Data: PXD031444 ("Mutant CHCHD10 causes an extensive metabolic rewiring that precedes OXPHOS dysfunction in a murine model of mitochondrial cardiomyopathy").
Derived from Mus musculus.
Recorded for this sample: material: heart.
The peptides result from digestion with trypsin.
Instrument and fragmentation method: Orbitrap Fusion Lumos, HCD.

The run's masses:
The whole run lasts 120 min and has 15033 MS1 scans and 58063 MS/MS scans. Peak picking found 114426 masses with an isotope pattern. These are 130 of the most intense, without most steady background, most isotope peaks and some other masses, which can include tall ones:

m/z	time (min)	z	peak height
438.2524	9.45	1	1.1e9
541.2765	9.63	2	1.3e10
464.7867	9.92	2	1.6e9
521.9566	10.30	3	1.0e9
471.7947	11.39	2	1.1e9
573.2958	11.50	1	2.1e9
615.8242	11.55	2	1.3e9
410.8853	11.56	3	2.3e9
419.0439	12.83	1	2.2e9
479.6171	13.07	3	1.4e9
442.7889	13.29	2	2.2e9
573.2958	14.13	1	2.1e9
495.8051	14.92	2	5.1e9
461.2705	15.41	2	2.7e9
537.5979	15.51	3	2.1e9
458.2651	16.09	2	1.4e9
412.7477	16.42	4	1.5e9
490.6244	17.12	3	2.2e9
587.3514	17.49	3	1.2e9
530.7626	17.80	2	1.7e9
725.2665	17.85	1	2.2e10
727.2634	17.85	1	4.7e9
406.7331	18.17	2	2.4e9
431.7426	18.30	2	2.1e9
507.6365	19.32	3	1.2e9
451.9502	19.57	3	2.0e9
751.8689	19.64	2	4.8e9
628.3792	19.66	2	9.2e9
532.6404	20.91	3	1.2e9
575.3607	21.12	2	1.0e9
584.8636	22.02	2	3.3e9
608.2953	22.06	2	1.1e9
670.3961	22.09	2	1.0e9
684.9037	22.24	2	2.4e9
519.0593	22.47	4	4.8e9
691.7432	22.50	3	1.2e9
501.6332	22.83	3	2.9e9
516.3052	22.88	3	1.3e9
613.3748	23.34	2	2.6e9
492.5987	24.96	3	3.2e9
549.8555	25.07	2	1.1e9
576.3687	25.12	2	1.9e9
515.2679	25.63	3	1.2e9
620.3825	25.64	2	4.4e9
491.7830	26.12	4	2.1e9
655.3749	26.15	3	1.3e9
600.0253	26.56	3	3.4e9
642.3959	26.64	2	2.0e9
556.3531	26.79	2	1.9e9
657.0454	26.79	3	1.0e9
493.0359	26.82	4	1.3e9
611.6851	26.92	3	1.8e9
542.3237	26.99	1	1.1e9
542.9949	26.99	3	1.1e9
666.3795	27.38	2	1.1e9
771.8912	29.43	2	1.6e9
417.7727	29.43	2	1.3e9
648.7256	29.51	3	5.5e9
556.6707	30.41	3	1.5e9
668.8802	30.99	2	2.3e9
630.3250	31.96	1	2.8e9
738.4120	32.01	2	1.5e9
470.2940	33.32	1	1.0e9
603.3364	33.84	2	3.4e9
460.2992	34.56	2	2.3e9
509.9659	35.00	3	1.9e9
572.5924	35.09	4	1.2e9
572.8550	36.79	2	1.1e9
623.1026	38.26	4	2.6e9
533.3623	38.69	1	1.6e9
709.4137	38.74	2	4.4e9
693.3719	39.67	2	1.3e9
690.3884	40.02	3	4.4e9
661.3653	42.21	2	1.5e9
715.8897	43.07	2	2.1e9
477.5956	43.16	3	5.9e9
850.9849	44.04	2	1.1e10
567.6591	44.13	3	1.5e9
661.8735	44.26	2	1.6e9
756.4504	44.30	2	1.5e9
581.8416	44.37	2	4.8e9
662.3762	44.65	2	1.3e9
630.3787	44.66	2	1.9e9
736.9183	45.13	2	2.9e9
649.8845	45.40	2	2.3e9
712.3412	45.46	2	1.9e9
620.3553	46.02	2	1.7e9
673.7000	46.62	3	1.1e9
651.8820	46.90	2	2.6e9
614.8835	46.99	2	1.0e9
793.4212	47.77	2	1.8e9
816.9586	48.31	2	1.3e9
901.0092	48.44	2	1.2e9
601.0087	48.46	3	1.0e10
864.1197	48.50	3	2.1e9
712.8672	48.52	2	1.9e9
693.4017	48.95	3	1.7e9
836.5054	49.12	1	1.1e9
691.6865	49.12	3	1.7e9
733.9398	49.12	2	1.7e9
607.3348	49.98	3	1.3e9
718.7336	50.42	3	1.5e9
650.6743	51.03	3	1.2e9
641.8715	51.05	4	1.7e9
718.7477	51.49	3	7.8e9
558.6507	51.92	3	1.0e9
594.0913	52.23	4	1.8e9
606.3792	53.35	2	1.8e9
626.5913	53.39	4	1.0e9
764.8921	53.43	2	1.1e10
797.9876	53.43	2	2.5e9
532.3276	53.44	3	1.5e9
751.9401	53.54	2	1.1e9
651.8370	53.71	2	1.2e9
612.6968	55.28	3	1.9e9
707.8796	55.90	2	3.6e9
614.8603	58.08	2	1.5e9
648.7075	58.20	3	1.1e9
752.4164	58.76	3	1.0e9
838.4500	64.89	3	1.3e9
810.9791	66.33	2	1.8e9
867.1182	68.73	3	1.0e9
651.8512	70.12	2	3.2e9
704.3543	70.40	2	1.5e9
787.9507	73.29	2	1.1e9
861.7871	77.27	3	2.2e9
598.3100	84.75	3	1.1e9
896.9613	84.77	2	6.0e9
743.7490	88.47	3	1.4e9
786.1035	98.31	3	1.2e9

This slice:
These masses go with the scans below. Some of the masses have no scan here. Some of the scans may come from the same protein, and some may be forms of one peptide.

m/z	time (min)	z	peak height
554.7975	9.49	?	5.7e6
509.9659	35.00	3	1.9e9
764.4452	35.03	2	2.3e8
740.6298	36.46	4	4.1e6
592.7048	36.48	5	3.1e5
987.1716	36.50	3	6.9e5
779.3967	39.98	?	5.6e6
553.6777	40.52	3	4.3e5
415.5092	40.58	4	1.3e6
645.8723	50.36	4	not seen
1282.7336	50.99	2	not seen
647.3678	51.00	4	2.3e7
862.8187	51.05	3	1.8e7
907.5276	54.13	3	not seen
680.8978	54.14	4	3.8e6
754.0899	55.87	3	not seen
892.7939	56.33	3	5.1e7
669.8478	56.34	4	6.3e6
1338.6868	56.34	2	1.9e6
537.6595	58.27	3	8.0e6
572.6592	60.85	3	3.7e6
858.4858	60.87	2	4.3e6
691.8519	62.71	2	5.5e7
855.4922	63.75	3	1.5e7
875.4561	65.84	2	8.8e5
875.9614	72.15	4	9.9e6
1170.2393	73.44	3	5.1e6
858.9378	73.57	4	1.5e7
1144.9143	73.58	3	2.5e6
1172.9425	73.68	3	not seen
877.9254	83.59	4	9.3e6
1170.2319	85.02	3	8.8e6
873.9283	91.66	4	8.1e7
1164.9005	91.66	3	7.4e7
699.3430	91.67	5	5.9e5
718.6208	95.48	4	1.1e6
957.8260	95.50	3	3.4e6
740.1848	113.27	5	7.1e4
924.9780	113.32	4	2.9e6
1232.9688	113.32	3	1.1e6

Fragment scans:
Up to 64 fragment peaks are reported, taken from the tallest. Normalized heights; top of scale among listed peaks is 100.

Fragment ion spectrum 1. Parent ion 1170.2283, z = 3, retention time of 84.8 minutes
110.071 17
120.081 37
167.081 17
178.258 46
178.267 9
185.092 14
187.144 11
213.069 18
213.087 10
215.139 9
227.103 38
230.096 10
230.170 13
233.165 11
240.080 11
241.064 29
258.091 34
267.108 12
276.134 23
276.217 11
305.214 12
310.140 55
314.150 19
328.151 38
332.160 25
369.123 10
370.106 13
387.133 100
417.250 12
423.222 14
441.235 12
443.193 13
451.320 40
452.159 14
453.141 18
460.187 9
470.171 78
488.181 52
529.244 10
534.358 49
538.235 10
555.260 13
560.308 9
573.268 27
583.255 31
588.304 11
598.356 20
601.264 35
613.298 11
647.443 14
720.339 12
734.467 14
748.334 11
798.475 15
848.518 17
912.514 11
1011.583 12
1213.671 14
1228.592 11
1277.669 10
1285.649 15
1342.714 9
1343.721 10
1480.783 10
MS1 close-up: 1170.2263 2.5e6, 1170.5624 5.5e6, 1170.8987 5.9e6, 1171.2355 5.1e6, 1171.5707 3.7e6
Likeliest peptide: C[Carbamidomethyl]PETLFQPSFIGMESAGIHETTYNSIM[Oxidation]K[TMTpro] - highly likely, 90%
Peak annotations:
m/z 110.071: imm H
m/z 120.081: imm F
m/z 230.096: a2
m/z 240.080: b2-H2O
m/z 258.091: b2
m/z 305.214: intact tag
m/z 310.140: internal PET-H2O
m/z 314.150: internal PSF-H2O
m/z 328.151: internal PET
m/z 332.160: internal PSF
m/z 369.123: b3-H2O
m/z 387.133: b3
m/z 441.235: internal PETL
m/z 451.320: y1
m/z 460.187: a4
m/z 470.171: b4-H2O
m/z 488.181: b4
m/z 534.358: y2-CH4SO
m/z 573.268: a5
m/z 583.255: b5-H2O
m/z 588.304: internal PETLF
m/z 598.356: y2
m/z 601.264: b5
m/z 647.443: y3-CH4SO
m/z 720.339: a6
m/z 748.334: b6
m/z 798.475: y4
m/z 848.518: y5-CH4SO
m/z 912.514: y5
m/z 1011.583: y6-CH4SO
m/z 1213.671: y8-CH4SO
m/z 1277.669: y8
m/z 1342.714: y9-CH4SO
m/z 1343.721: y9-CH4SO 13C

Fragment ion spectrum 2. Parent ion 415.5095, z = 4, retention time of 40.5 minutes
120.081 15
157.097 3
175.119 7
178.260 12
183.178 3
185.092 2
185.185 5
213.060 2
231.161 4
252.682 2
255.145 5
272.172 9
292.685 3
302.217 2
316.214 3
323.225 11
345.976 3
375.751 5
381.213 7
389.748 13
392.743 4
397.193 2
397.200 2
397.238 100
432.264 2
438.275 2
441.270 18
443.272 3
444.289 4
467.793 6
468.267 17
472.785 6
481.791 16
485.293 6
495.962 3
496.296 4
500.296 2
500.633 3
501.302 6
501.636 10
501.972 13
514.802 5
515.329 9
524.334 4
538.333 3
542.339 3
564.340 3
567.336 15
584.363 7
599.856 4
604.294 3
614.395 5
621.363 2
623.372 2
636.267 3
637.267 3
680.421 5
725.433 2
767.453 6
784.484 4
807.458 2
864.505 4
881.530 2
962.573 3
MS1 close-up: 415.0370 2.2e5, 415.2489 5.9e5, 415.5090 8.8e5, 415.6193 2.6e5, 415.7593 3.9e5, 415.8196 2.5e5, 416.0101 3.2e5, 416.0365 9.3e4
Likeliest peptide: [TMTpro]-RAVFPSIVGRPR - almost certain, 99%
Peak annotations:
m/z 120.081: imm F
m/z 157.097: internal VG
m/z 175.119: y1
m/z 185.092: internal PS
m/z 231.161: b1++
m/z 255.145: y2-NH3
m/z 272.172: y2
m/z 292.685: y5++
m/z 316.214: b3++
m/z 389.748: b4++
m/z 392.743: y7++
m/z 432.264: y8-H2O++
m/z 438.275: b5++
m/z 441.270: y8++
m/z 468.267: y4-NH3
m/z 472.785: b6-H2O++
m/z 481.791: b6++
m/z 485.293: y4
m/z 514.802: y9++
m/z 515.329: b2-NH3
m/z 538.333: b7++
m/z 564.340: y10++
m/z 567.336: y5-NH3
m/z 584.363: y5
m/z 599.856: y11++
m/z 614.395: b3-NH3
m/z 680.421: y6-NH3
m/z 767.453: y7-NH3
m/z 784.484: y7
m/z 864.505: y8-NH3
m/z 881.530: y8
m/z 962.573: b6

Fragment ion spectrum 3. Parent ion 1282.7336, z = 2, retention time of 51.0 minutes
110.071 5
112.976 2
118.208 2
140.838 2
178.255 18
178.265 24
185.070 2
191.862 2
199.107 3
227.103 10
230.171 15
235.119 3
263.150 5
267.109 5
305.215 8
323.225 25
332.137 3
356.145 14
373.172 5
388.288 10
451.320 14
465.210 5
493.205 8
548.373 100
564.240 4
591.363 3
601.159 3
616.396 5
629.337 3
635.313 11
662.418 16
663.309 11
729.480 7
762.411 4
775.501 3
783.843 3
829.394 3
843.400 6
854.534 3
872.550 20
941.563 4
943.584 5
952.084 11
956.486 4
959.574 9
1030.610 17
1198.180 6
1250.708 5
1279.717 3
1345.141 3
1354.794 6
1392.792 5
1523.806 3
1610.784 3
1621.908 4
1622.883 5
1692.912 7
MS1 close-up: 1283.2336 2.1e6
Likeliest peptide: [TMTpro]-VAPEEHPTLLTEAPLNPK[TMTpro] - highly likely, 90%
Peak annotations:
m/z 110.071: imm H
m/z 305.215: intact tag
m/z 356.145: internal PEE
m/z 451.320: y1
m/z 465.210: internal EHPT
m/z 493.205: internal PEEH
m/z 548.373: y2
m/z 662.418: y3
m/z 775.501: y4
m/z 872.550: y5
m/z 943.584: y6
m/z 1692.912: b13

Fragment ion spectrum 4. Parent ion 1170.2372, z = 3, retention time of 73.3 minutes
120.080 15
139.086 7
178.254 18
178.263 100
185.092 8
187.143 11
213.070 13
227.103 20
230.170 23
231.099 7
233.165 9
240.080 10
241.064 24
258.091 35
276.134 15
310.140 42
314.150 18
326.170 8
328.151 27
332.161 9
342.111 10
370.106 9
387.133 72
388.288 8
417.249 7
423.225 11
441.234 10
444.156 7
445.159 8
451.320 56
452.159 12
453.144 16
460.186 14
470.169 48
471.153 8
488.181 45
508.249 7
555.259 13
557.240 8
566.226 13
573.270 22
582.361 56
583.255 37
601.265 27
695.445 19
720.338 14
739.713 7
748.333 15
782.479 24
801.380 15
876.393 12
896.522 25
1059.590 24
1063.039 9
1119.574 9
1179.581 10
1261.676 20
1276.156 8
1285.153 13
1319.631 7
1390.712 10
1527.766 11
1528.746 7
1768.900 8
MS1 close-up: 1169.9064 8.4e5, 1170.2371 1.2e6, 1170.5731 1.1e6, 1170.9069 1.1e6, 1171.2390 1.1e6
The same precursor as scan 1, but 11 min earlier. A modification may sit on another residue here, which would move the fragments between the two sites. The peaks in common include scan 1's b2, b3, b4, b5, b6 and y1.
Likeliest peptide: C[Carbamidomethyl]PETLFQPSFIGM[Oxidation]ESAGIHETTYNSIMK[TMTpro] - more likely than not, 75% / C[Carbamidomethyl]PETLFQP[Oxidation]SFIGMESAGIHETTYNSIMK[TMTpro] - less likely, 15%
Positional isomers that this scan does not fully resolve.
Peak annotations, taking the likeliest candidate:
m/z 120.080: imm F
m/z 185.092: internal PS
m/z 227.103: internal PE
m/z 231.099: internal ET
m/z 240.080: b2-H2O
m/z 258.091: b2
m/z 276.134: internal FQ
m/z 310.140: internal PET-H2O
m/z 314.150: internal PSF-H2O
m/z 328.151: internal PET
m/z 332.161: internal PSF
m/z 387.133: b3
m/z 441.234: internal PETL
m/z 451.320: y1
m/z 460.186: a4
m/z 470.169: b4-H2O
m/z 488.181: b4
m/z 573.270: a5
m/z 582.361: y2
m/z 583.255: b5-H2O
m/z 601.265: b5
m/z 695.445: y3
m/z 720.338: a6
m/z 748.333: b6
m/z 782.479: y4
m/z 876.393: b7
m/z 896.522: y5
m/z 1059.590: y6
m/z 1261.676: y8
m/z 1390.712: y9

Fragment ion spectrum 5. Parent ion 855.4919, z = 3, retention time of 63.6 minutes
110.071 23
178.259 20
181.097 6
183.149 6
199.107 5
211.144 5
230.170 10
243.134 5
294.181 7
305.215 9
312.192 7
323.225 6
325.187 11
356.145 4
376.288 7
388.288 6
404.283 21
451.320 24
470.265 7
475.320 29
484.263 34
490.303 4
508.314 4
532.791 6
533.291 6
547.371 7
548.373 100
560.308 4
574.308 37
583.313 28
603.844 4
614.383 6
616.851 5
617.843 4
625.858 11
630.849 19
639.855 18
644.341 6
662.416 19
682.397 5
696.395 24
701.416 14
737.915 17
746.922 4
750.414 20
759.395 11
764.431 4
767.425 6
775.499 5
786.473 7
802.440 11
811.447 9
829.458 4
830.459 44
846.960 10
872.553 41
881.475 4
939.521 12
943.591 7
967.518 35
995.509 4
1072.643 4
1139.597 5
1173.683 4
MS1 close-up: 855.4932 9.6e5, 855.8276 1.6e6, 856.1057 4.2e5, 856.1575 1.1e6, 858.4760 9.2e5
The same neutral mass as scan 3, in a different charge state, but 13 min later. The peaks in common include scan 3's y1, y2, y3, y4, y5 and y6.
Likeliest peptide: [TMTpro]-VAPEEHPTLLTEAPLNPK[TMTpro] - almost certain, 99%
Peak annotations:
m/z 110.071: imm H
m/z 181.097: internal PT-H2O
m/z 183.149: internal PL-CO
m/z 199.107: internal PT
m/z 211.144: internal PL
m/z 294.181: internal PTL-H2O
m/z 305.215: intact tag
m/z 312.192: internal PTL
m/z 325.187: internal PLN
m/z 356.145: internal PEE
m/z 376.288: a1
m/z 404.283: b1
m/z 451.320: y1
m/z 475.320: b2
m/z 484.263: b6++
m/z 532.791: b7++
m/z 533.291: b7++ 13C
m/z 548.373: y2
m/z 574.308: b8-H2O++
m/z 583.313: b8++
m/z 630.849: b9-H2O++
m/z 639.855: b9++
m/z 662.416: y3
m/z 696.395: b10++
m/z 701.416: b4
m/z 737.915: b11-H2O++
m/z 746.922: b11++
m/z 775.499: y4
m/z 802.440: b12-H2O++
m/z 811.447: b12++
m/z 830.459: b5
m/z 846.960: b13++
m/z 872.553: y5
m/z 939.521: a6
m/z 943.591: y6
m/z 967.518: b6
m/z 1072.643: y7
m/z 1173.683: y8

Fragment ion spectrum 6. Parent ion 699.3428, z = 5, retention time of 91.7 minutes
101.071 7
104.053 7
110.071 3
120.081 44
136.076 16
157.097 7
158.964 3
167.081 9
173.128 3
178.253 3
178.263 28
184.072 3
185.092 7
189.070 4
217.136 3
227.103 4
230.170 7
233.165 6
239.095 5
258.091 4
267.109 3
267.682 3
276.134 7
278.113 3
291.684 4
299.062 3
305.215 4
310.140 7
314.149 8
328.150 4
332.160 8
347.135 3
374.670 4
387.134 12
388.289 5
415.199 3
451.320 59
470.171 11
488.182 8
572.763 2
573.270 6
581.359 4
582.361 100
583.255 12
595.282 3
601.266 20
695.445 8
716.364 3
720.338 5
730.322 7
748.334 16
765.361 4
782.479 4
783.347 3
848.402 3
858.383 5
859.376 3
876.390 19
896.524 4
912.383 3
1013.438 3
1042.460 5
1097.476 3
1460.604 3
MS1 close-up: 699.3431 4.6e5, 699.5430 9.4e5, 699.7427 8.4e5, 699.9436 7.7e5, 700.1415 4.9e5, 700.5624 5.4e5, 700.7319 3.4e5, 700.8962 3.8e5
Against scan 1, this peptide measures about 15.99 Da lighter. Recurring here: that scan's b2, b3, b4, b5, b6 and y1. Shifted by that mass: that scan's y2 to 582.361, y4 to 782.479, y5 to 896.524.
Likeliest peptide: C[Carbamidomethyl]PETLFQPSFIGMESAGIHETTYNSIMK[TMTpro] - highly likely, 90%
Peak annotations:
m/z 101.071: imm Q
m/z 104.053: imm M
m/z 110.071: imm H
m/z 120.081: imm F
m/z 136.076: imm Y
m/z 157.097: internal PS-CO
m/z 167.081: internal PS-H2O
m/z 185.092: internal PS
m/z 189.070: internal GM
m/z 227.103: internal PE
m/z 258.091: b2
m/z 267.109: internal HE
m/z 276.134: internal FQ
m/z 278.113: internal YN
m/z 291.684: y2++
m/z 305.215: intact tag
m/z 310.140: internal PET-H2O
m/z 314.149: internal PSF-H2O
m/z 328.150: internal PET
m/z 332.160: internal PSF
m/z 387.134: b3
m/z 451.320: y1
m/z 470.171: b4-H2O
m/z 488.182: b4
m/z 573.270: a5
m/z 582.361: y2
m/z 583.255: b5-H2O
m/z 601.266: b5
m/z 695.445: y3
m/z 716.364: internal PETLFQ
m/z 720.338: a6
m/z 730.322: b6-H2O
m/z 748.334: b6
m/z 782.479: y4
m/z 848.402: a7
m/z 858.383: b7-H2O
m/z 876.390: b7
m/z 896.524: y5
m/z 1042.460: b9-H2O

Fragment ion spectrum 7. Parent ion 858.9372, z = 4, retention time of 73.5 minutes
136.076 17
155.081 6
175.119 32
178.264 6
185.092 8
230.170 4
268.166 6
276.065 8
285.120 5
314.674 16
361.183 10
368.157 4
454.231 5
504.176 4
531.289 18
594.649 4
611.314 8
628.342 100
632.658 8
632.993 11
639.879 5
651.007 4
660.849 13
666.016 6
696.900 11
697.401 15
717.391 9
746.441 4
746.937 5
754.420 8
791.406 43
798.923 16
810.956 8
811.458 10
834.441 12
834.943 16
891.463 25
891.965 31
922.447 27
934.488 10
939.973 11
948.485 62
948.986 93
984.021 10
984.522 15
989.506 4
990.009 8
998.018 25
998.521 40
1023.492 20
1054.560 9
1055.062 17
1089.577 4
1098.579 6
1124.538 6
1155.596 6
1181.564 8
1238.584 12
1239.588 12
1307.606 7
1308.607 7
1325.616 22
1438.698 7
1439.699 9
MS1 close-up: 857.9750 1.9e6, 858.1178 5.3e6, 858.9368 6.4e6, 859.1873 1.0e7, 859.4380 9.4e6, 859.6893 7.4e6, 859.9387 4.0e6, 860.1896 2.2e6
Likeliest peptide: C[Carbamidomethyl]DIDIRK[TMTpro]DLYANNVLSGGTTMYPGIADR - almost certain, 99%
Peak annotations:
m/z 136.076: imm Y
m/z 155.081: internal PG
m/z 175.119: y1
m/z 268.166: internal PGI
m/z 276.065: b2
m/z 314.674: y6++
m/z 361.183: y3
m/z 454.231: internal PGIAD
m/z 504.176: b4
m/z 531.289: y5
m/z 594.649: b12+++
m/z 611.314: y6-NH3
m/z 628.342: y6
m/z 632.658: b13+++
m/z 632.993: b13+++ 13C
m/z 660.849: b8++
m/z 717.391: b9++
m/z 791.406: y7
m/z 798.923: b10++
m/z 834.441: b11++
m/z 834.943: b11++ 13C
m/z 891.463: b12++
m/z 891.965: b12++ 13C
m/z 922.447: y8
m/z 939.973: b13-NH3++
m/z 948.485: b13++
m/z 948.986: b13++ 13C
m/z 989.506: b14-NH3++
m/z 990.009: b14-NH3++ 13C
m/z 998.018: b14++
m/z 998.521: b14++ 13C
m/z 1023.492: y9
m/z 1054.560: b15++
m/z 1055.062: b15++ 13C
m/z 1124.538: y10
m/z 1181.564: y11
m/z 1238.584: y12
m/z 1239.588: y12 13C
m/z 1307.606: y13-H2O
m/z 1308.607: y13-H2O 13C
m/z 1325.616: y13
m/z 1438.698: y14
m/z 1439.699: y14 13C

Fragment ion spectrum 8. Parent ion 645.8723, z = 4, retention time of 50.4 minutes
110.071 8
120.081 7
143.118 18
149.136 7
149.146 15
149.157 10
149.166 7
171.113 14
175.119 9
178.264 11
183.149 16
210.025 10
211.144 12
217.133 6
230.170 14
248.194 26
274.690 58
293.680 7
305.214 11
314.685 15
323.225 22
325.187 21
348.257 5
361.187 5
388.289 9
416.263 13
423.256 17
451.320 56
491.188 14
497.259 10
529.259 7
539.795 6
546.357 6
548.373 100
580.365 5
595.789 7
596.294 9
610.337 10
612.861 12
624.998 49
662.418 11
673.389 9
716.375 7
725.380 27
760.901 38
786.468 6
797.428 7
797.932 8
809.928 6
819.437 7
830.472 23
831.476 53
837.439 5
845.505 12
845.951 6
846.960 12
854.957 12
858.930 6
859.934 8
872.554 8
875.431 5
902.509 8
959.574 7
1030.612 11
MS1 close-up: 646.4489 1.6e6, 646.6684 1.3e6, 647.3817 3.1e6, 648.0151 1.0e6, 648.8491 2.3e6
Likeliest peptide: [TMTpro]-VAPEEH[Oxidation]PTLLTEAPLNPK[TMTpro] - less likely, 20% / [TMTpro]-VAPEEHP[Oxidation]TLLTEAPLNPK[TMTpro] - less likely, 15% / something unlisted - more likely than not, 65%
Positional isomers that this scan does not fully resolve.
Peak annotations, taking the likeliest candidate:
m/z 110.071: imm H
m/z 274.690: y2++
m/z 305.214: intact tag
m/z 325.187: internal PLN
m/z 451.320: y1
m/z 548.373: y2
m/z 662.418: y3
m/z 819.437: b12++
m/z 845.951: b13-H2O++
m/z 854.957: b13++
m/z 872.554: y5

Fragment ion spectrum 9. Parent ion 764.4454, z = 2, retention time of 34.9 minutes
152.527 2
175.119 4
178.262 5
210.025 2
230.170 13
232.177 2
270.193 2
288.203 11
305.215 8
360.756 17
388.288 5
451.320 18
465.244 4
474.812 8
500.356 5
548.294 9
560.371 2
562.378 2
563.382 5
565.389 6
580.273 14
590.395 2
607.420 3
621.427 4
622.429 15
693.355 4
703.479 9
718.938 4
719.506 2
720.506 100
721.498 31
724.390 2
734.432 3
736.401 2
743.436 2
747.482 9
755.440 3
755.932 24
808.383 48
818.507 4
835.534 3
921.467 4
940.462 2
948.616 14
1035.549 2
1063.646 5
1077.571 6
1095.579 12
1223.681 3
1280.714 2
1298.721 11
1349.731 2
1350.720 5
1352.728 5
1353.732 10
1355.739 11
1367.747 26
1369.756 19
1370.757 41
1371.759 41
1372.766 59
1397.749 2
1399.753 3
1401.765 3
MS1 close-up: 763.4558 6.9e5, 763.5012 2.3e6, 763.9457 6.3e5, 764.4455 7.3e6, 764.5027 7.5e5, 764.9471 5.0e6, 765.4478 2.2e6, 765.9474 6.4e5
Likeliest peptide: [TMTpro]-C[Carbamidomethyl]DIDIRK[TMTpro] - almost certain, 99%
Peak annotations:
m/z 305.215: intact tag
m/z 451.320: y1
m/z 465.244: b1
m/z 474.812: y5++
m/z 580.273: b2
m/z 590.395: y2-NH3
m/z 607.420: y2
m/z 693.355: b3
m/z 703.479: y3-NH3
m/z 720.506: y3
m/z 755.440: prec-H2O++
m/z 755.932: prec-NH3++
m/z 808.383: b4
m/z 818.507: y4-NH3
m/z 835.534: y4
m/z 921.467: b5
m/z 948.616: y5
m/z 1063.646: y6
m/z 1077.571: b6

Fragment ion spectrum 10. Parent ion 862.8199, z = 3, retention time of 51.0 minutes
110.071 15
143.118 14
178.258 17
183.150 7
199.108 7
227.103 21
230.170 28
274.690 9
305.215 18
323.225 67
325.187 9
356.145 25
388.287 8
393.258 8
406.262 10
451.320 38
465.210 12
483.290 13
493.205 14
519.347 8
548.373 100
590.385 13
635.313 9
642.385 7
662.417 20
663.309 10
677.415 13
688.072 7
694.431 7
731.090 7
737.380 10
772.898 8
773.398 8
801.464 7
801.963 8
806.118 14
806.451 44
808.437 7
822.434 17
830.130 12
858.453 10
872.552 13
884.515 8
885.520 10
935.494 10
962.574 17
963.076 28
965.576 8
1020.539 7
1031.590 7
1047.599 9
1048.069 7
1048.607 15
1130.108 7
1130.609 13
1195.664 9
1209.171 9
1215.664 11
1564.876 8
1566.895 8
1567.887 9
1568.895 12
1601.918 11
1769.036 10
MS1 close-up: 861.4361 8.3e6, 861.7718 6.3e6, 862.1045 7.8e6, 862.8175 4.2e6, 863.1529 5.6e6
Likeliest peptide: [TMTpro]-VAPEEHPTLLTEAPLNPK[TMTpro] with a sodium ion in place of a proton (+21.982 Da); the site is not settled - about even, 40% / something unlisted - about even, 60%
Peak annotations:
m/z 110.071: imm H
m/z 274.690: y2++
m/z 305.215: intact tag
m/z 325.187: internal PLN
m/z 356.145: internal PEE
m/z 451.320: y1
m/z 465.210: internal EHPT
m/z 493.205: internal PEEH
m/z 548.373: y2
m/z 662.417: y3
m/z 801.464: y12-H2O++
m/z 801.963: y12-NH3++
m/z 822.434: b12++
m/z 872.552: y5
m/z 1195.664: y8
m/z 1601.918: y12-H2O

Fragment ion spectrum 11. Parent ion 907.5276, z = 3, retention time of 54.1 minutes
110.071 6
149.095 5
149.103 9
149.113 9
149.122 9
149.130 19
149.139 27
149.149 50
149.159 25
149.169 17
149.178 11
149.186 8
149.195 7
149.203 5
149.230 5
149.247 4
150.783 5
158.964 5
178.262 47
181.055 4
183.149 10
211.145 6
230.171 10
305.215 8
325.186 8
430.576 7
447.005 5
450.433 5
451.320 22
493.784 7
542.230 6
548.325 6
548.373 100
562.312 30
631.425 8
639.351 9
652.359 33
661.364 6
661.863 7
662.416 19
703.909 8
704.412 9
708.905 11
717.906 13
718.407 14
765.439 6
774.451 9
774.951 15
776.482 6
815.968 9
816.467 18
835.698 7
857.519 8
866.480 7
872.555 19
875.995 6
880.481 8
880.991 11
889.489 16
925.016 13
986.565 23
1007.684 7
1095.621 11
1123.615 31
Relative to scan 5, this peptide measures about 156.11 Da heavier. Shared peaks include scan 5's y1, y2, y3 and y5. Moved by the same mass, divided by the ion's charge: that scan's b2 to 631.425 (b3 here), b4 to 857.519 (b5 here), b5 to 986.565 (b6 here), b6 to 1123.615 (b7 here), b6++ to 562.312 (b7++ here).
Likeliest peptide: [TMTpro]-RVAPEEHPTLLTEAPLNPK[TMTpro] - almost certain, 99%
Peak annotations:
m/z 110.071: imm H
m/z 183.149: internal PL-CO
m/z 211.145: internal PL
m/z 305.215: intact tag
m/z 325.186: internal PLN
m/z 451.320: y1
m/z 493.784: b6++
m/z 548.373: y2
m/z 562.312: b7++
m/z 631.425: b3
m/z 652.359: b9-H2O++
m/z 661.364: b9++
m/z 661.863: b9++ 13C
m/z 662.416: y3
m/z 708.905: b10-H2O++
m/z 717.906: b10++
m/z 718.407: b10++ 13C
m/z 765.439: b11-H2O++
m/z 774.451: b11++
m/z 774.951: b11++ 13C
m/z 815.968: b12-H2O++
m/z 816.467: b12-NH3++
m/z 857.519: b5
m/z 872.555: y5
m/z 880.481: b13-H2O++
m/z 880.991: b13-NH3++
m/z 889.489: b13++
m/z 925.016: b14++
m/z 986.565: b6
m/z 1095.621: a7
m/z 1123.615: b7

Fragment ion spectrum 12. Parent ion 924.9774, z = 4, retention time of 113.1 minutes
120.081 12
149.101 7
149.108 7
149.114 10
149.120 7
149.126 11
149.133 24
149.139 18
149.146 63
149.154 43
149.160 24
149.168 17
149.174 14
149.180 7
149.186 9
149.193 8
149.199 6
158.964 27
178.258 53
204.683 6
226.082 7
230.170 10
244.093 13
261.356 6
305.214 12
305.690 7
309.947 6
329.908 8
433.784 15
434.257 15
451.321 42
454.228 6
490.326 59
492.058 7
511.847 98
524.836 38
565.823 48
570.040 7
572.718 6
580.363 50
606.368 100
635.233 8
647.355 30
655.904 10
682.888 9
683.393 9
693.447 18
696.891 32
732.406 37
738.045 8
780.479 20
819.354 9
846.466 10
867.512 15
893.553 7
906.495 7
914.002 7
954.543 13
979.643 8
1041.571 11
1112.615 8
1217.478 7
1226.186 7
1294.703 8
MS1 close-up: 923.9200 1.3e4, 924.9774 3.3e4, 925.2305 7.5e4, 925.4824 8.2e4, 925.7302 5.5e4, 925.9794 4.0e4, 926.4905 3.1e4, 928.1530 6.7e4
Likeliest peptide: [TMTpro]-EK[TMTpro]LC[Trioxidation]YVALDFENEMATAASSSSLEK[TMTpro] - highly likely, 90%
Peak annotations:
m/z 120.081: imm F
m/z 305.214: intact tag
m/z 433.784: b2++
m/z 434.257: b1
m/z 451.321: y1
m/z 490.326: b3++
m/z 565.823: b4++
m/z 580.363: y2
m/z 647.355: b5++
m/z 693.447: y3
m/z 696.891: b6++
m/z 732.406: b7++
m/z 780.479: y4
m/z 846.466: b9++
m/z 867.512: y5
m/z 954.543: y6
m/z 979.643: b3
m/z 1041.571: y7
m/z 1112.615: y8

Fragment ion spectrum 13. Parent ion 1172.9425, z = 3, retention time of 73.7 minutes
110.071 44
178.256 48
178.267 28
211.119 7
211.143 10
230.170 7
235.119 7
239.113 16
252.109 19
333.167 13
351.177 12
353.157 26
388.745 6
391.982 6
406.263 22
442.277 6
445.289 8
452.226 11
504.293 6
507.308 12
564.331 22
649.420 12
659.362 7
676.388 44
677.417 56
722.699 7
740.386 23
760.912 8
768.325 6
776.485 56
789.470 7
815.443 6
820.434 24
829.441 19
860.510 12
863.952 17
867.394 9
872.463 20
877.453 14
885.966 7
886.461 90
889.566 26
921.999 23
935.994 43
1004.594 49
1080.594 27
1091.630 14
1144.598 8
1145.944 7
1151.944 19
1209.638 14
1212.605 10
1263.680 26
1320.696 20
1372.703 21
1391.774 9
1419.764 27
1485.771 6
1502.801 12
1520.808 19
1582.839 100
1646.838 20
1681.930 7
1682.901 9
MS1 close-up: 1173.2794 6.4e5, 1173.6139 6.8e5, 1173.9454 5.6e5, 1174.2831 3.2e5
Likeliest peptide: [TMTpro]-TTGIVLDSGDGVTHNVPIYEGYALPHAIM[Oxidation]R - almost certain, 99%
Peak annotations:
m/z 110.071: imm H
m/z 211.119: internal TH-CO
m/z 211.143: internal PI
m/z 235.119: internal PH
m/z 239.113: internal TH
m/z 252.109: internal HN
m/z 351.177: internal HNV
m/z 353.157: internal THN
m/z 406.263: b1
m/z 442.277: y4-CH4SO
m/z 452.226: internal VTHN
m/z 507.308: b2
m/z 564.331: b3
m/z 649.420: a4
m/z 676.388: y6-CH4SO
m/z 677.417: b4
m/z 740.386: y6
m/z 776.485: b5
m/z 789.470: y7-CH4SO
m/z 820.434: b14-H2O++
m/z 829.441: b14++
m/z 860.510: y8-CH4SO
m/z 877.453: b15-H2O++
m/z 886.461: b15++
m/z 889.566: b6
m/z 935.994: b16++
m/z 1004.594: b7
m/z 1080.594: y10-CH4SO
m/z 1091.630: b8
m/z 1144.598: y10
m/z 1209.638: y11-CH4SO
m/z 1263.680: b10
m/z 1320.696: b11
m/z 1372.703: y12-CH4SO
m/z 1391.774: a12
m/z 1419.764: b12
m/z 1502.801: b13-H2O
m/z 1520.808: b13
m/z 1582.839: y14-CH4SO
m/z 1646.838: y14

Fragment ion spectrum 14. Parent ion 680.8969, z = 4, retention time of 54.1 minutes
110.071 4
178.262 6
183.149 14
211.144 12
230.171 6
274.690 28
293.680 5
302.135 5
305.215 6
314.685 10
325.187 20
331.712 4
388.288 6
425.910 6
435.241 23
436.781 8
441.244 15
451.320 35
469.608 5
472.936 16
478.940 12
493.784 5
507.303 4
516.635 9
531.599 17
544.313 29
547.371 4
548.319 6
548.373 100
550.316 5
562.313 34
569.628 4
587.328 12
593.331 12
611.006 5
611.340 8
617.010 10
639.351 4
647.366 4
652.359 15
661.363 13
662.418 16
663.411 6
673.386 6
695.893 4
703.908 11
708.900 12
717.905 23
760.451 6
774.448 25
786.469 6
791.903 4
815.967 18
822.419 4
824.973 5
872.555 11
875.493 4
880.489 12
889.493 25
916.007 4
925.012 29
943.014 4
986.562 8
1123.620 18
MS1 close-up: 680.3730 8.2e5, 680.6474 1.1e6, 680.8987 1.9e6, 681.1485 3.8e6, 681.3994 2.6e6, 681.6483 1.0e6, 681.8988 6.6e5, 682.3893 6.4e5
Same neutral mass as scan 11, at another charge and at about the same time. The peaks in common include that scan's b10++, b11++, b13++, b14++, y1, y2, y3 and y5.
Likeliest peptide: [TMTpro]-RVAPEEHPTLLTEAPLNPK[TMTpro] - almost certain, 99%
Peak annotations:
m/z 110.071: imm H
m/z 183.149: internal PL-CO
m/z 211.144: internal PL
m/z 274.690: y2++
m/z 302.135: internal TEA
m/z 305.215: intact tag
m/z 325.187: internal PLN
m/z 331.712: y3++
m/z 436.781: y5++
m/z 441.244: b9+++
m/z 451.320: y1
m/z 478.940: b10+++
m/z 493.784: b6++
m/z 516.635: b11+++
m/z 548.373: y2
m/z 550.316: b12+++
m/z 562.313: b7++
m/z 593.331: b13+++
m/z 617.010: b14+++
m/z 652.359: b9-H2O++
m/z 661.363: b9++
m/z 662.418: y3
m/z 708.900: b10-H2O++
m/z 717.905: b10++
m/z 774.448: b11++
m/z 815.967: b12-H2O++
m/z 824.973: b12++
m/z 872.555: y5
m/z 880.489: b13-H2O++
m/z 889.493: b13++
m/z 916.007: b14-H2O++
m/z 925.012: b14++
m/z 986.562: b6
m/z 1123.620: b7

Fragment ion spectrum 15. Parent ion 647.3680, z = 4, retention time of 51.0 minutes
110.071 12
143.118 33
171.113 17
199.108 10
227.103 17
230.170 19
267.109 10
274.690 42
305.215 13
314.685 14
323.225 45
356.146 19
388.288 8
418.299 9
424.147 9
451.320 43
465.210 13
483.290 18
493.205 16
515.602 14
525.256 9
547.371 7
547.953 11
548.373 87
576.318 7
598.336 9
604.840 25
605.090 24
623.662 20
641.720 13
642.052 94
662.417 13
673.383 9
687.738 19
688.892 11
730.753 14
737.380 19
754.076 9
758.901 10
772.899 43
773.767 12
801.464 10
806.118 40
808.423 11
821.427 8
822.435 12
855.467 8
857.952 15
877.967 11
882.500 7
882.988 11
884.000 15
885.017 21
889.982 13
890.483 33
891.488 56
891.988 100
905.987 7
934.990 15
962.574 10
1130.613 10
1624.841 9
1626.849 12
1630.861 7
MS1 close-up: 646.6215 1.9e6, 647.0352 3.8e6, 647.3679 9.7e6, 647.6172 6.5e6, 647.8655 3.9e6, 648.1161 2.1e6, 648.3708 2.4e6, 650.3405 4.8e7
Likeliest peptide: [TMTpro]-VAPEEHPTLLTEAPLNPK[TMTpro] and a sodium ion in place of a proton (+21.982 Da), position not fixed by the fragments - about even, 40% / something unlisted - about even, 60%
Peak annotations:
m/z 110.071: imm H
m/z 274.690: y2++
m/z 305.215: intact tag
m/z 356.146: internal PEE
m/z 451.320: y1
m/z 465.210: internal EHPT
m/z 493.205: internal PEEH
m/z 548.373: y2
m/z 598.336: y8++
m/z 662.417: y3
m/z 801.464: y12-H2O++
m/z 822.435: b12++
m/z 857.952: b13++

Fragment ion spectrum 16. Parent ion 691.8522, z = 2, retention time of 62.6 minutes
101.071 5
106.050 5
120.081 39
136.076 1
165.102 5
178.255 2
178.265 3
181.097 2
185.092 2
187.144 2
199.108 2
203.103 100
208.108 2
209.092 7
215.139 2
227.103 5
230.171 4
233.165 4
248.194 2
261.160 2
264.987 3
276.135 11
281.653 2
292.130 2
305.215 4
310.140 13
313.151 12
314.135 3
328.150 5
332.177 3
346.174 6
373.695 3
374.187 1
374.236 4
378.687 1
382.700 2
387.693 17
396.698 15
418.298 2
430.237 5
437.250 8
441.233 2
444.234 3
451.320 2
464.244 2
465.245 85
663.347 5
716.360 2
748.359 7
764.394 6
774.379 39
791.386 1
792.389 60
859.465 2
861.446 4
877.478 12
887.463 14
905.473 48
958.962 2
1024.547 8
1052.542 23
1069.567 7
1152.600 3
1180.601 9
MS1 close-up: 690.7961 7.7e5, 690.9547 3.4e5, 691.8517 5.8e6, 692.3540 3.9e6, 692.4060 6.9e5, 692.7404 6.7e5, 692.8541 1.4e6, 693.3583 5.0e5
Likeliest peptide: [TMTpro]-C[Carbamidomethyl]PETLFQPS - almost certain, 99%
Peak annotations:
m/z 101.071: imm Q
m/z 106.050: y1
m/z 120.081: imm F
m/z 185.092: y2-H2O
m/z 187.144: internal TL-CO
m/z 199.108: internal PE-CO
m/z 203.103: y2
m/z 209.092: internal PE-H2O
m/z 215.139: internal TL
m/z 227.103: internal PE
m/z 233.165: internal LF-CO
m/z 261.160: internal LF
m/z 276.135: internal FQ
m/z 305.215: intact tag
m/z 310.140: internal PET-H2O
m/z 313.151: y3-H2O
m/z 314.135: y3-NH3
m/z 328.150: internal PET
m/z 437.250: a1
m/z 441.233: internal PETL
m/z 465.245: b1
m/z 663.347: a3
m/z 716.360: internal PETLFQ
m/z 764.394: a4
m/z 774.379: b4-H2O
m/z 792.389: b4
m/z 877.478: a5
m/z 887.463: b5-H2O
m/z 905.473: b5
m/z 1024.547: a6
m/z 1052.542: b6
m/z 1152.600: a7
m/z 1180.601: b7

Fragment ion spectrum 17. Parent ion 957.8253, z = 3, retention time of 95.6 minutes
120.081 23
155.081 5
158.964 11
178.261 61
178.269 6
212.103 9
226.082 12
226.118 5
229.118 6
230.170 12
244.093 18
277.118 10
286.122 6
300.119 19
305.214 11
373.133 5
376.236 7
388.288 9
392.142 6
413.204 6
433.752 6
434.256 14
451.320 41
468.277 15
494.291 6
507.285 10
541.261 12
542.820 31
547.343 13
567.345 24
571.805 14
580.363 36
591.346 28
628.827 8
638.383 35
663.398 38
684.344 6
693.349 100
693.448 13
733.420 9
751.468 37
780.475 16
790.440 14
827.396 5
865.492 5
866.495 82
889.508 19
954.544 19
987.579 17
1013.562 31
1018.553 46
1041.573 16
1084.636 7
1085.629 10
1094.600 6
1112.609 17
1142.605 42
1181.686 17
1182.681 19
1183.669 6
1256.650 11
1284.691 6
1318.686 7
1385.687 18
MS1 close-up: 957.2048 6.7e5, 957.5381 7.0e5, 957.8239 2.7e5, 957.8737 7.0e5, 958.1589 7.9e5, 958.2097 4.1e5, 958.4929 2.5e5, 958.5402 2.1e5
Compared with scan 12, this peptide measures about 825.43 Da lighter. The peaks in common include scan 12's y1, y2, y3, y4, y6, y7 and y8.
Likeliest peptide: [TMTpro]-YVALDFENEMATAASSSSLEK[TMTpro] - almost certain, 99%
Peak annotations:
m/z 120.081: imm F
m/z 226.082: internal EN-H2O
m/z 229.118: internal LD
m/z 244.093: internal EN
m/z 277.118: internal FE
m/z 305.214: intact tag
m/z 373.133: internal ENE
m/z 392.142: internal DFE
m/z 434.256: y5++
m/z 451.320: y1
m/z 468.277: b1
m/z 567.345: b2
m/z 580.363: y2
m/z 638.383: b3
m/z 693.448: y3
m/z 751.468: b4
m/z 780.475: y4
m/z 866.495: b5
m/z 954.544: y6
m/z 1013.562: b6
m/z 1041.573: y7
m/z 1094.600: y8-H2O
m/z 1112.609: y8
m/z 1142.605: b7
m/z 1256.650: b8
m/z 1284.691: y10
m/z 1385.687: b9

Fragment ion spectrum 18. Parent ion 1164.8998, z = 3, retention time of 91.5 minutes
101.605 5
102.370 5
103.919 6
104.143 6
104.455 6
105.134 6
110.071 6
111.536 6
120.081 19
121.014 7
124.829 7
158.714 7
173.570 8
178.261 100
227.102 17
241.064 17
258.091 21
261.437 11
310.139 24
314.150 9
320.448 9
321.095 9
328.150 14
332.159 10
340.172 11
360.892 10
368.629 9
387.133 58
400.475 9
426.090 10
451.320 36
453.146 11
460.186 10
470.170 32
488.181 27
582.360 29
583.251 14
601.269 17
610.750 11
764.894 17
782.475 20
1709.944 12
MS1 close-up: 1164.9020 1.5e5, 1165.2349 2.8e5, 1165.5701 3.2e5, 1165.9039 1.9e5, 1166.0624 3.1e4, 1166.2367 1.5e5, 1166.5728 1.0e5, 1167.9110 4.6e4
The same neutral mass as scan 6, in a different charge state and at about the same time. The peaks in common include that scan's b2, b3, b4, b5, y1, y2 and y4.
Likeliest peptide: C[Carbamidomethyl]PETLFQPSFIGMESAGIHETTYNSIMK[TMTpro] - highly likely, 90%
Peak annotations:
m/z 110.071: imm H
m/z 120.081: imm F
m/z 227.102: internal PE
m/z 258.091: b2
m/z 310.139: internal PET-H2O
m/z 314.150: internal PSF-H2O
m/z 328.150: internal PET
m/z 332.159: internal PSF
m/z 387.133: b3
m/z 451.320: y1
m/z 460.186: a4
m/z 470.170: b4-H2O
m/z 488.181: b4
m/z 582.360: y2
m/z 583.251: b5-H2O
m/z 601.269: b5
m/z 782.475: y4

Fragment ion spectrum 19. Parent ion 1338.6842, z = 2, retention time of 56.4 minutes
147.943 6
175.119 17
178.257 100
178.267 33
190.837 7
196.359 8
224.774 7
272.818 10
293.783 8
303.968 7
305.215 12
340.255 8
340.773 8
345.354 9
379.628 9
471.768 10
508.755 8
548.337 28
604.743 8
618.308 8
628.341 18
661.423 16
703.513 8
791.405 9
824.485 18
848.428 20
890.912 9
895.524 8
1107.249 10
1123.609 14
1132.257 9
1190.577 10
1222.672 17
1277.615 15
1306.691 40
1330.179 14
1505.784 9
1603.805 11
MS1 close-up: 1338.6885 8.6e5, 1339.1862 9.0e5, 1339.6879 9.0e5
Relative to scan 7, the neutral mass is about 756.37 Da lighter. The peaks in common include that scan's y1, y6 and y7.
Likeliest peptide: K[TMTpro]DLYANNVLSGGTTM[Oxidation]YPGIADR - highly likely, 85% / something unlisted - less likely, 15%
Peak annotations:
m/z 175.119: y1
m/z 305.215: intact tag
m/z 548.337: b2
m/z 628.341: y6
m/z 661.423: b3
m/z 791.405: y7
m/z 824.485: b4
m/z 895.524: b5
m/z 1123.609: b7
m/z 1190.577: y12-CH4SO
m/z 1222.672: b8
m/z 1277.615: y13-CH4SO
m/z 1306.691: prec-CH4SO++
m/z 1330.179: prec-NH3++
m/z 1603.805: y16-CH4SO

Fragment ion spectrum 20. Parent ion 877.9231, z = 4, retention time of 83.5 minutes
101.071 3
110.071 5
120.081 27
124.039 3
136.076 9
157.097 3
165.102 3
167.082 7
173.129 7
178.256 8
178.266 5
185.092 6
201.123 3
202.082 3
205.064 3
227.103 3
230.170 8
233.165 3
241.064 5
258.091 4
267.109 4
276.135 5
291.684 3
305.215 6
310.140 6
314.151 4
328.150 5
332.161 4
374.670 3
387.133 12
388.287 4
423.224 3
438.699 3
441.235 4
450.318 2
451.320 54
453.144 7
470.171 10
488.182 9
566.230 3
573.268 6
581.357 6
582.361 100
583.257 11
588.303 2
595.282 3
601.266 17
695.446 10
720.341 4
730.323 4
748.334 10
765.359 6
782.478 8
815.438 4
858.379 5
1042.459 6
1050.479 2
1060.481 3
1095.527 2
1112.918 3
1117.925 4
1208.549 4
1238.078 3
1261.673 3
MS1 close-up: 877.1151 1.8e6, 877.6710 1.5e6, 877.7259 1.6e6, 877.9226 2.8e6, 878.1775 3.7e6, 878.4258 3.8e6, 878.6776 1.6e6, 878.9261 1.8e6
Same neutral mass as scan 1, at another charge. A modification may sit on another residue here, which would move the fragments between the two sites. Recurring here: scan 1's b2, b3, b4, b5, b6 and y1.
Likeliest peptide: C[Carbamidomethyl]PETLFQPSFIGM[Oxidation]ESAGIHETTYNSIMK[TMTpro] - more likely than not, 75% / C[Carbamidomethyl]PETLFQPSFIGMESAGIH[Oxidation]ETTYNSIMK[TMTpro] - less likely, 15%
Positional isomers that this scan does not fully resolve.
Peak annotations, taking the likeliest candidate:
m/z 101.071: imm Q
m/z 110.071: imm H
m/z 120.081: imm F
m/z 136.076: imm Y
m/z 157.097: internal PS-CO
m/z 167.082: internal PS-H2O
m/z 173.129: internal SI-CO
m/z 185.092: internal PS
m/z 201.123: internal SI
m/z 202.082: internal NS
m/z 205.064: internal GM[Oxidation]
m/z 227.103: internal PE
m/z 258.091: b2
m/z 267.109: internal HE
m/z 276.135: internal FQ
m/z 291.684: y2++
m/z 305.215: intact tag
m/z 310.140: internal PET-H2O
m/z 314.151: internal PSF-H2O
m/z 328.150: internal PET
m/z 332.161: internal PSF
m/z 387.133: b3
m/z 441.235: internal PETL
m/z 451.320: y1
m/z 470.171: b4-H2O
m/z 488.182: b4
m/z 573.268: a5
m/z 582.361: y2
m/z 583.257: b5-H2O
m/z 588.303: internal PETLF
m/z 601.266: b5
m/z 695.446: y3
m/z 720.341: a6
m/z 730.323: b6-H2O
m/z 748.334: b6
m/z 782.478: y4
m/z 858.379: b7-H2O
m/z 1042.459: b9-H2O
m/z 1060.481: b9
m/z 1261.673: y8

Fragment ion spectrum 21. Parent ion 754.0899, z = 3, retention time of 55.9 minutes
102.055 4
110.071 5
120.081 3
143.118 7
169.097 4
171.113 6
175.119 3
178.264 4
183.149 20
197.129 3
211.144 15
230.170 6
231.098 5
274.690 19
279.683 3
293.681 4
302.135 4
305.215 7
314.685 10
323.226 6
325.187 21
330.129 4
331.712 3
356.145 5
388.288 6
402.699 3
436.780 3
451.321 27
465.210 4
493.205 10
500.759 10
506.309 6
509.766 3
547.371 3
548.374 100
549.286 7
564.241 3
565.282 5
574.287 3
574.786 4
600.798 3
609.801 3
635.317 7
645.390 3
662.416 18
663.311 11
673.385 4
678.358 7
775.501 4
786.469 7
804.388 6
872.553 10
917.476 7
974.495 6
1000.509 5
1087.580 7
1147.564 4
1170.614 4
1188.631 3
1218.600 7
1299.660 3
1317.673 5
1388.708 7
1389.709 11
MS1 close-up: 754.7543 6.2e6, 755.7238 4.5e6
Against scan 3, the neutral mass is about 304.20 Da lighter. Shared peaks include that scan's y1, y2, y3, y4 and y5. Shifted by that mass: scan 3's b13 to 1388.708.
Likeliest peptide: VAPEEHPTLLTEAPLNPK[TMTpro] - almost certain, 99%
Peak annotations:
m/z 102.055: imm E
m/z 110.071: imm H
m/z 143.118: a2
m/z 169.097: internal AP
m/z 171.113: b2
m/z 183.149: internal PL-CO
m/z 211.144: internal PL
m/z 231.098: internal TE
m/z 274.690: y2++
m/z 302.135: internal TEA
m/z 305.215: intact tag
m/z 325.187: internal PLN
m/z 331.712: y3++
m/z 356.145: internal PEE
m/z 436.780: y5++
m/z 451.321: y1
m/z 465.210: internal EHPT
m/z 493.205: internal PEEH
m/z 548.374: y2
m/z 635.317: a6
m/z 645.390: y3-NH3
m/z 662.416: y3
m/z 663.311: b6
m/z 775.501: y4
m/z 872.553: y5
m/z 974.495: b9
m/z 1087.580: b10
m/z 1170.614: b11-H2O
m/z 1188.631: b11
m/z 1299.660: b12-H2O
m/z 1317.673: b12
m/z 1388.708: b13
m/z 1389.709: b13 13C

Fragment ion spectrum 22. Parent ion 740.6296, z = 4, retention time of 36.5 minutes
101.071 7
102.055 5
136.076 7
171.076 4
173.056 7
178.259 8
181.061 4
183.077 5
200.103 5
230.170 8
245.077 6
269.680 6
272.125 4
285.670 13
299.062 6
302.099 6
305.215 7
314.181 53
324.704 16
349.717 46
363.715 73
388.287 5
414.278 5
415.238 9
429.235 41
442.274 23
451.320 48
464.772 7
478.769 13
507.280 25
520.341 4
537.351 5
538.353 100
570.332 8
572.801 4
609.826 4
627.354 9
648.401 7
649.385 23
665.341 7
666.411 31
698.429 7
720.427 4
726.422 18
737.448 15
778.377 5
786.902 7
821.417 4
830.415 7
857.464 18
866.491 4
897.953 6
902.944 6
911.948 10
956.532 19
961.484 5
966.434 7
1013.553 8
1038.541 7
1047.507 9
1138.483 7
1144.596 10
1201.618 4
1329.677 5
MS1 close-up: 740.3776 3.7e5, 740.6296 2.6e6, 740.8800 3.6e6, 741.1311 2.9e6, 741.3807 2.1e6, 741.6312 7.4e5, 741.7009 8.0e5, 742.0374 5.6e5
Likeliest peptide: HQGVMVGMGQK[TMTpro]DSYVGDEAQSK[TMTpro] - highly likely, 90%
Peak annotations:
m/z 101.071: imm Q
m/z 102.055: imm E
m/z 136.076: imm Y
m/z 269.680: y2++
m/z 272.125: internal VGD
m/z 302.099: internal GDE
m/z 305.215: intact tag
m/z 324.704: y3-H2O++
m/z 451.320: y1
m/z 520.341: y2-H2O
m/z 538.353: y2
m/z 648.401: y3-H2O
m/z 649.385: y3-NH3
m/z 666.411: y3
m/z 720.427: y4-NH3
m/z 737.448: y4
m/z 786.902: b12++
m/z 821.417: b13-H2O++
m/z 830.415: b13++
m/z 866.491: y5
m/z 902.944: b14-H2O++
m/z 911.948: b14++
m/z 961.484: b15++
m/z 1038.541: y7
m/z 1047.507: b17++

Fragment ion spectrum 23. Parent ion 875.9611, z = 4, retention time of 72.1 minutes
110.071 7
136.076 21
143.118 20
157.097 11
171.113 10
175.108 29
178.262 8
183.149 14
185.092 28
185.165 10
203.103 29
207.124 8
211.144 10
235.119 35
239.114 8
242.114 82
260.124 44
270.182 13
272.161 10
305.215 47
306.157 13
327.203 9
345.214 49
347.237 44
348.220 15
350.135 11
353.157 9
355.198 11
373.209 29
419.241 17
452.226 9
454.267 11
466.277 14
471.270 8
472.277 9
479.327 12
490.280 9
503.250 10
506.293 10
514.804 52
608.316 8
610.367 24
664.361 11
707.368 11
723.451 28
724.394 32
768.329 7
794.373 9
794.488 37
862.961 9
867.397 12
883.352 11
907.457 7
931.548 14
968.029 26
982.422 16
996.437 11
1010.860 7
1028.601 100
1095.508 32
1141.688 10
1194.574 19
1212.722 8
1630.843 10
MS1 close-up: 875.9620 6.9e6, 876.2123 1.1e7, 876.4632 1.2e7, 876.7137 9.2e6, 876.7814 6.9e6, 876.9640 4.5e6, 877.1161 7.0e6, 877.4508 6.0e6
Likeliest peptide: [TMTpro]-TTGIVLDSGDGVTHNVPIYEGYALPHAIMR - about even, 60% / something unlisted - about even, 40%
Peak annotations:
m/z 110.071: imm H
m/z 136.076: imm Y
m/z 305.215: intact tag
m/z 306.157: y2
m/z 419.241: y3
m/z 490.280: y4
m/z 707.368: y6-NH3
m/z 724.394: y6
m/z 1630.843: y14

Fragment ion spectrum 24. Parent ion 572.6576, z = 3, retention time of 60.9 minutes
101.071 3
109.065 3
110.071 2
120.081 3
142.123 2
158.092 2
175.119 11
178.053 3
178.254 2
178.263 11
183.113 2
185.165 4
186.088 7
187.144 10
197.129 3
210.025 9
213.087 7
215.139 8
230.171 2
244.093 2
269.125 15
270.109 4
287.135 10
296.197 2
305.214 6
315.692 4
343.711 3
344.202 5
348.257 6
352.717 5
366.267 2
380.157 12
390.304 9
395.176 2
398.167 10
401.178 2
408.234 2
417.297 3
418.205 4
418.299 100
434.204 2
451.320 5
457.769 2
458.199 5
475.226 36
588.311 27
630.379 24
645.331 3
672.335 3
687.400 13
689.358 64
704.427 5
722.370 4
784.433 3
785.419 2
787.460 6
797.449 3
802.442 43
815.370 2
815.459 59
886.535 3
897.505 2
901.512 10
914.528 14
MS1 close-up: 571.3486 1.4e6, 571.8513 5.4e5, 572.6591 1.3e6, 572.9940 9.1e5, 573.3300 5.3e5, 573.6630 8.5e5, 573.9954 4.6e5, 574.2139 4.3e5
Likeliest peptide: [TMTpro]-LPDGQVITIGNER - almost certain, 99%
Peak annotations:
m/z 101.071: imm Q
m/z 158.092: y1-NH3
m/z 175.119: y1
m/z 186.088: internal GQ
m/z 187.144: internal IT-CO
m/z 197.129: internal IT-H2O
m/z 213.087: internal PD
m/z 215.139: internal IT
m/z 244.093: internal NE
m/z 270.109: internal PDG
m/z 287.135: y2-NH3
m/z 305.214: intact tag
m/z 390.304: a1
m/z 398.167: internal PDGQ
m/z 401.178: y3-NH3
m/z 418.205: y3
m/z 418.299: b1
m/z 458.199: y4-NH3
m/z 475.226: y4
m/z 588.311: y5
m/z 630.379: b3
m/z 672.335: y6-NH3
m/z 687.400: b4
m/z 689.358: y6
m/z 784.433: y7-H2O
m/z 785.419: y7-NH3
m/z 787.460: a5
m/z 797.449: b5-H2O
m/z 802.442: y7
m/z 815.459: b5
m/z 886.535: a6
m/z 897.505: b6-NH3
m/z 901.512: y8
m/z 914.528: b6

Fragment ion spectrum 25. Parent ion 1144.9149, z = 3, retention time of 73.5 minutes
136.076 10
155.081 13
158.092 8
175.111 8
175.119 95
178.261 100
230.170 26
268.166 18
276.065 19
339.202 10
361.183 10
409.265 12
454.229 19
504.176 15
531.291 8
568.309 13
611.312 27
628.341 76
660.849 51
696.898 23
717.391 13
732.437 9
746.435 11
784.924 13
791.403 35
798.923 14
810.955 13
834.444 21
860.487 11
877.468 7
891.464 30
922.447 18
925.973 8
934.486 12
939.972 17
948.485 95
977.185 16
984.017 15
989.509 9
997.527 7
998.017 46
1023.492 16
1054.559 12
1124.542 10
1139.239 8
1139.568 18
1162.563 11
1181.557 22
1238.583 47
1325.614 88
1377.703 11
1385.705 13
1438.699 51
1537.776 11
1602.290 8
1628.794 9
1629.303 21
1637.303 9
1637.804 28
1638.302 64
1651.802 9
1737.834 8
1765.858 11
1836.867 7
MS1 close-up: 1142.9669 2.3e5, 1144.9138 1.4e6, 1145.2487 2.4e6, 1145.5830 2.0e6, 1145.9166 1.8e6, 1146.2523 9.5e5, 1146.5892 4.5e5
Same neutral mass as scan 7, at another charge and at about the same time. Shared peaks include that scan's y7, y8, y9, y10, y11, y12, y13 and y14.
Likeliest peptide: C[Carbamidomethyl]DIDIRK[TMTpro]DLYANNVLSGGTTMYPGIADR - almost certain, 99%
Peak annotations:
m/z 136.076: imm Y
m/z 155.081: internal PG
m/z 158.092: y1-NH3
m/z 175.119: y1
m/z 268.166: internal PGI
m/z 276.065: b2
m/z 339.202: internal PGIA
m/z 361.183: y3
m/z 454.229: internal PGIAD
m/z 504.176: b4
m/z 531.291: y5
m/z 611.312: y6-NH3
m/z 628.341: y6
m/z 660.849: b8++
m/z 717.391: b9++
m/z 791.403: y7
m/z 798.923: b10++
m/z 834.444: b11++
m/z 891.464: b12++
m/z 922.447: y8
m/z 939.972: b13-NH3++
m/z 948.485: b13++
m/z 989.509: b14-NH3++
m/z 998.017: b14++
m/z 1023.492: y9
m/z 1054.559: b15++
m/z 1124.542: y10
m/z 1139.239: prec-NH3+++
m/z 1139.568: prec-NH3+++ 13C
m/z 1181.557: y11
m/z 1238.583: y12
m/z 1325.614: y13
m/z 1438.699: y14
m/z 1537.776: y15
m/z 1651.802: y16
m/z 1765.858: y17

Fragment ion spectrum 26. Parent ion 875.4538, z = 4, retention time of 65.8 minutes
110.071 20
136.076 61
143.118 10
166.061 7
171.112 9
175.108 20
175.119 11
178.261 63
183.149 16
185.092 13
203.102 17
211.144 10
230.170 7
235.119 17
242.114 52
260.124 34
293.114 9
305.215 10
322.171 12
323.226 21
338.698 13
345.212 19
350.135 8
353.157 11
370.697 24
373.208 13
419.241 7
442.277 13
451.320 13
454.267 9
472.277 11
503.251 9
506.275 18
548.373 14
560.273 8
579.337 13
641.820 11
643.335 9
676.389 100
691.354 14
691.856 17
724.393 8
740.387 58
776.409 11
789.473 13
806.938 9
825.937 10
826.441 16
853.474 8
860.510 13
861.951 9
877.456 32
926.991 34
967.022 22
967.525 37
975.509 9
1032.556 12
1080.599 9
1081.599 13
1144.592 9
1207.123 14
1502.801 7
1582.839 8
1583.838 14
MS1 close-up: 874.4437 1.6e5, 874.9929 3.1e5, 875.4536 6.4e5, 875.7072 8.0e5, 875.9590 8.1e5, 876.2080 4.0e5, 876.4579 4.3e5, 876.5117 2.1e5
Likeliest peptide: unidentified

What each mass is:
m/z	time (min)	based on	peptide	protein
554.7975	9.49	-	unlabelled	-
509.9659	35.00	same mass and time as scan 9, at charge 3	[TMTpro]-C[Carbamidomethyl]DIDIRK[TMTpro]	Acta2 (or a close relative)
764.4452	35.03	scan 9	[TMTpro]-C[Carbamidomethyl]DIDIRK[TMTpro]	Acta2 (or a close relative)
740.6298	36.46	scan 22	HQGVMVGMGQK[TMTpro]DSYVGDEAQSK[TMTpro]	Acta2 (or a close relative)
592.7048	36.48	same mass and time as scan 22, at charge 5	HQGVMVGMGQK[TMTpro]DSYVGDEAQSK[TMTpro]	Acta2 (or a close relative)
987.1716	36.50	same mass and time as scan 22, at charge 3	HQGVMVGMGQK[TMTpro]DSYVGDEAQSK[TMTpro]	Acta2 (or a close relative)
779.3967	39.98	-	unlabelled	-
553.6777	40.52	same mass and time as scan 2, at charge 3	[TMTpro]-RAVFPSIVGRPR	Acta2 (or a close relative)
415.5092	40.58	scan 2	[TMTpro]-RAVFPSIVGRPR	Acta2 (or a close relative)
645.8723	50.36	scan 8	[TMTpro]-VAPEEH[Oxidation]PTLLTEAPLNPK[TMTpro] (only a guess)	Acta2 (or a close relative), if the peptide is right
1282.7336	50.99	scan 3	[TMTpro]-VAPEEHPTLLTEAPLNPK[TMTpro]	Acta2 (or a close relative)
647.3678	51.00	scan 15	[TMTpro]-VAPEEHPTLLTEAPLNPK[TMTpro] with a sodium ion in place of a proton (+21.982 Da); the site is not settled (only a guess)	Acta2 (or a close relative), if the peptide is right
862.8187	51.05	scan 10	[TMTpro]-VAPEEHPTLLTEAPLNPK[TMTpro] and a sodium ion in place of a proton (+21.982 Da), position not fixed by the fragments (only a guess)	Acta2 (or a close relative), if the peptide is right
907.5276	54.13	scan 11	[TMTpro]-RVAPEEHPTLLTEAPLNPK[TMTpro]	Acta2 (or a close relative)
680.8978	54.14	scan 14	[TMTpro]-RVAPEEHPTLLTEAPLNPK[TMTpro]	Acta2 (or a close relative)
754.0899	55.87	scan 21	VAPEEHPTLLTEAPLNPK[TMTpro]	Acta2 (or a close relative)
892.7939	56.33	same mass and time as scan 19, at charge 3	K[TMTpro]DLYANNVLSGGTTM[Oxidation]YPGIADR	Acta2 (or a close relative)
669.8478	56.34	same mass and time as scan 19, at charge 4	K[TMTpro]DLYANNVLSGGTTM[Oxidation]YPGIADR	Acta2 (or a close relative)
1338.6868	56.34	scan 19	K[TMTpro]DLYANNVLSGGTTM[Oxidation]YPGIADR	Acta2 (or a close relative)
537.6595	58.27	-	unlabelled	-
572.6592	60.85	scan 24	[TMTpro]-LPDGQVITIGNER	Acta2 (or a close relative)
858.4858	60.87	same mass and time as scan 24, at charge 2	[TMTpro]-LPDGQVITIGNER	Acta2 (or a close relative)
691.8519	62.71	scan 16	[TMTpro]-C[Carbamidomethyl]PETLFQPS	Acta2 (or a close relative)
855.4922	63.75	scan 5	[TMTpro]-VAPEEHPTLLTEAPLNPK[TMTpro]	Acta2 (or a close relative)
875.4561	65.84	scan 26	unlabelled	-
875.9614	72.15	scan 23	[TMTpro]-TTGIVLDSGDGVTHNVPIYEGYALPHAIMR (uncertain)	Acta2 (or a close relative), if the peptide is right
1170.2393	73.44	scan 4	C[Carbamidomethyl]PETLFQPSFIGM[Oxidation]ESAGIHETTYNSIMK[TMTpro] (site uncertain)	Acta2 (or a close relative)
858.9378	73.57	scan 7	C[Carbamidomethyl]DIDIRK[TMTpro]DLYANNVLSGGTTMYPGIADR	Acta2 (or a close relative)
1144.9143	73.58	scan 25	C[Carbamidomethyl]DIDIRK[TMTpro]DLYANNVLSGGTTMYPGIADR	Acta2 (or a close relative)
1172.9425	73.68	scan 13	[TMTpro]-TTGIVLDSGDGVTHNVPIYEGYALPHAIM[Oxidation]R	Acta2 (or a close relative)
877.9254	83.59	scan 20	C[Carbamidomethyl]PETLFQPSFIGM[Oxidation]ESAGIHETTYNSIMK[TMTpro] (site uncertain)	Acta2 (or a close relative)
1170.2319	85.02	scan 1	C[Carbamidomethyl]PETLFQPSFIGMESAGIHETTYNSIM[Oxidation]K[TMTpro]	Acta2 (or a close relative)
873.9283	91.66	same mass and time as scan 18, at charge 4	C[Carbamidomethyl]PETLFQPSFIGMESAGIHETTYNSIMK[TMTpro]	Acta2 (or a close relative)
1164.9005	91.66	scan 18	C[Carbamidomethyl]PETLFQPSFIGMESAGIHETTYNSIMK[TMTpro]	Acta2 (or a close relative)
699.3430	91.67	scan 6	C[Carbamidomethyl]PETLFQPSFIGMESAGIHETTYNSIMK[TMTpro]	Acta2 (or a close relative)
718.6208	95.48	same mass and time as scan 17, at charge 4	[TMTpro]-YVALDFENEMATAASSSSLEK[TMTpro]	Acta2 (or a close relative)
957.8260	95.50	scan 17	[TMTpro]-YVALDFENEMATAASSSSLEK[TMTpro]	Acta2 (or a close relative)
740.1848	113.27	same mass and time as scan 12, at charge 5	[TMTpro]-EK[TMTpro]LC[Trioxidation]YVALDFENEMATAASSSSLEK[TMTpro]	Acta2 (or a close relative)
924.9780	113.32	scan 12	[TMTpro]-EK[TMTpro]LC[Trioxidation]YVALDFENEMATAASSSSLEK[TMTpro]	Acta2 (or a close relative)
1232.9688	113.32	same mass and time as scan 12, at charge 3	[TMTpro]-EK[TMTpro]LC[Trioxidation]YVALDFENEMATAASSSSLEK[TMTpro]	Acta2 (or a close relative)

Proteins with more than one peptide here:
- Scans 1, 2, 3, 4, 5, 6, 7, 9, 11, 12, 13, 14, 16, 17, 18, 19, 20, 21, 22, 24 and 25: 13 peptides of Actin, aortic smooth muscle (Acta2, P62737). These scans cover residues 30-63, 97-115, 150-179, 216-240, 244-256 and 259-314 of its 377 residues. Each could also come from a close relative. Scans 8, 10, 15 and 23 may belong here too.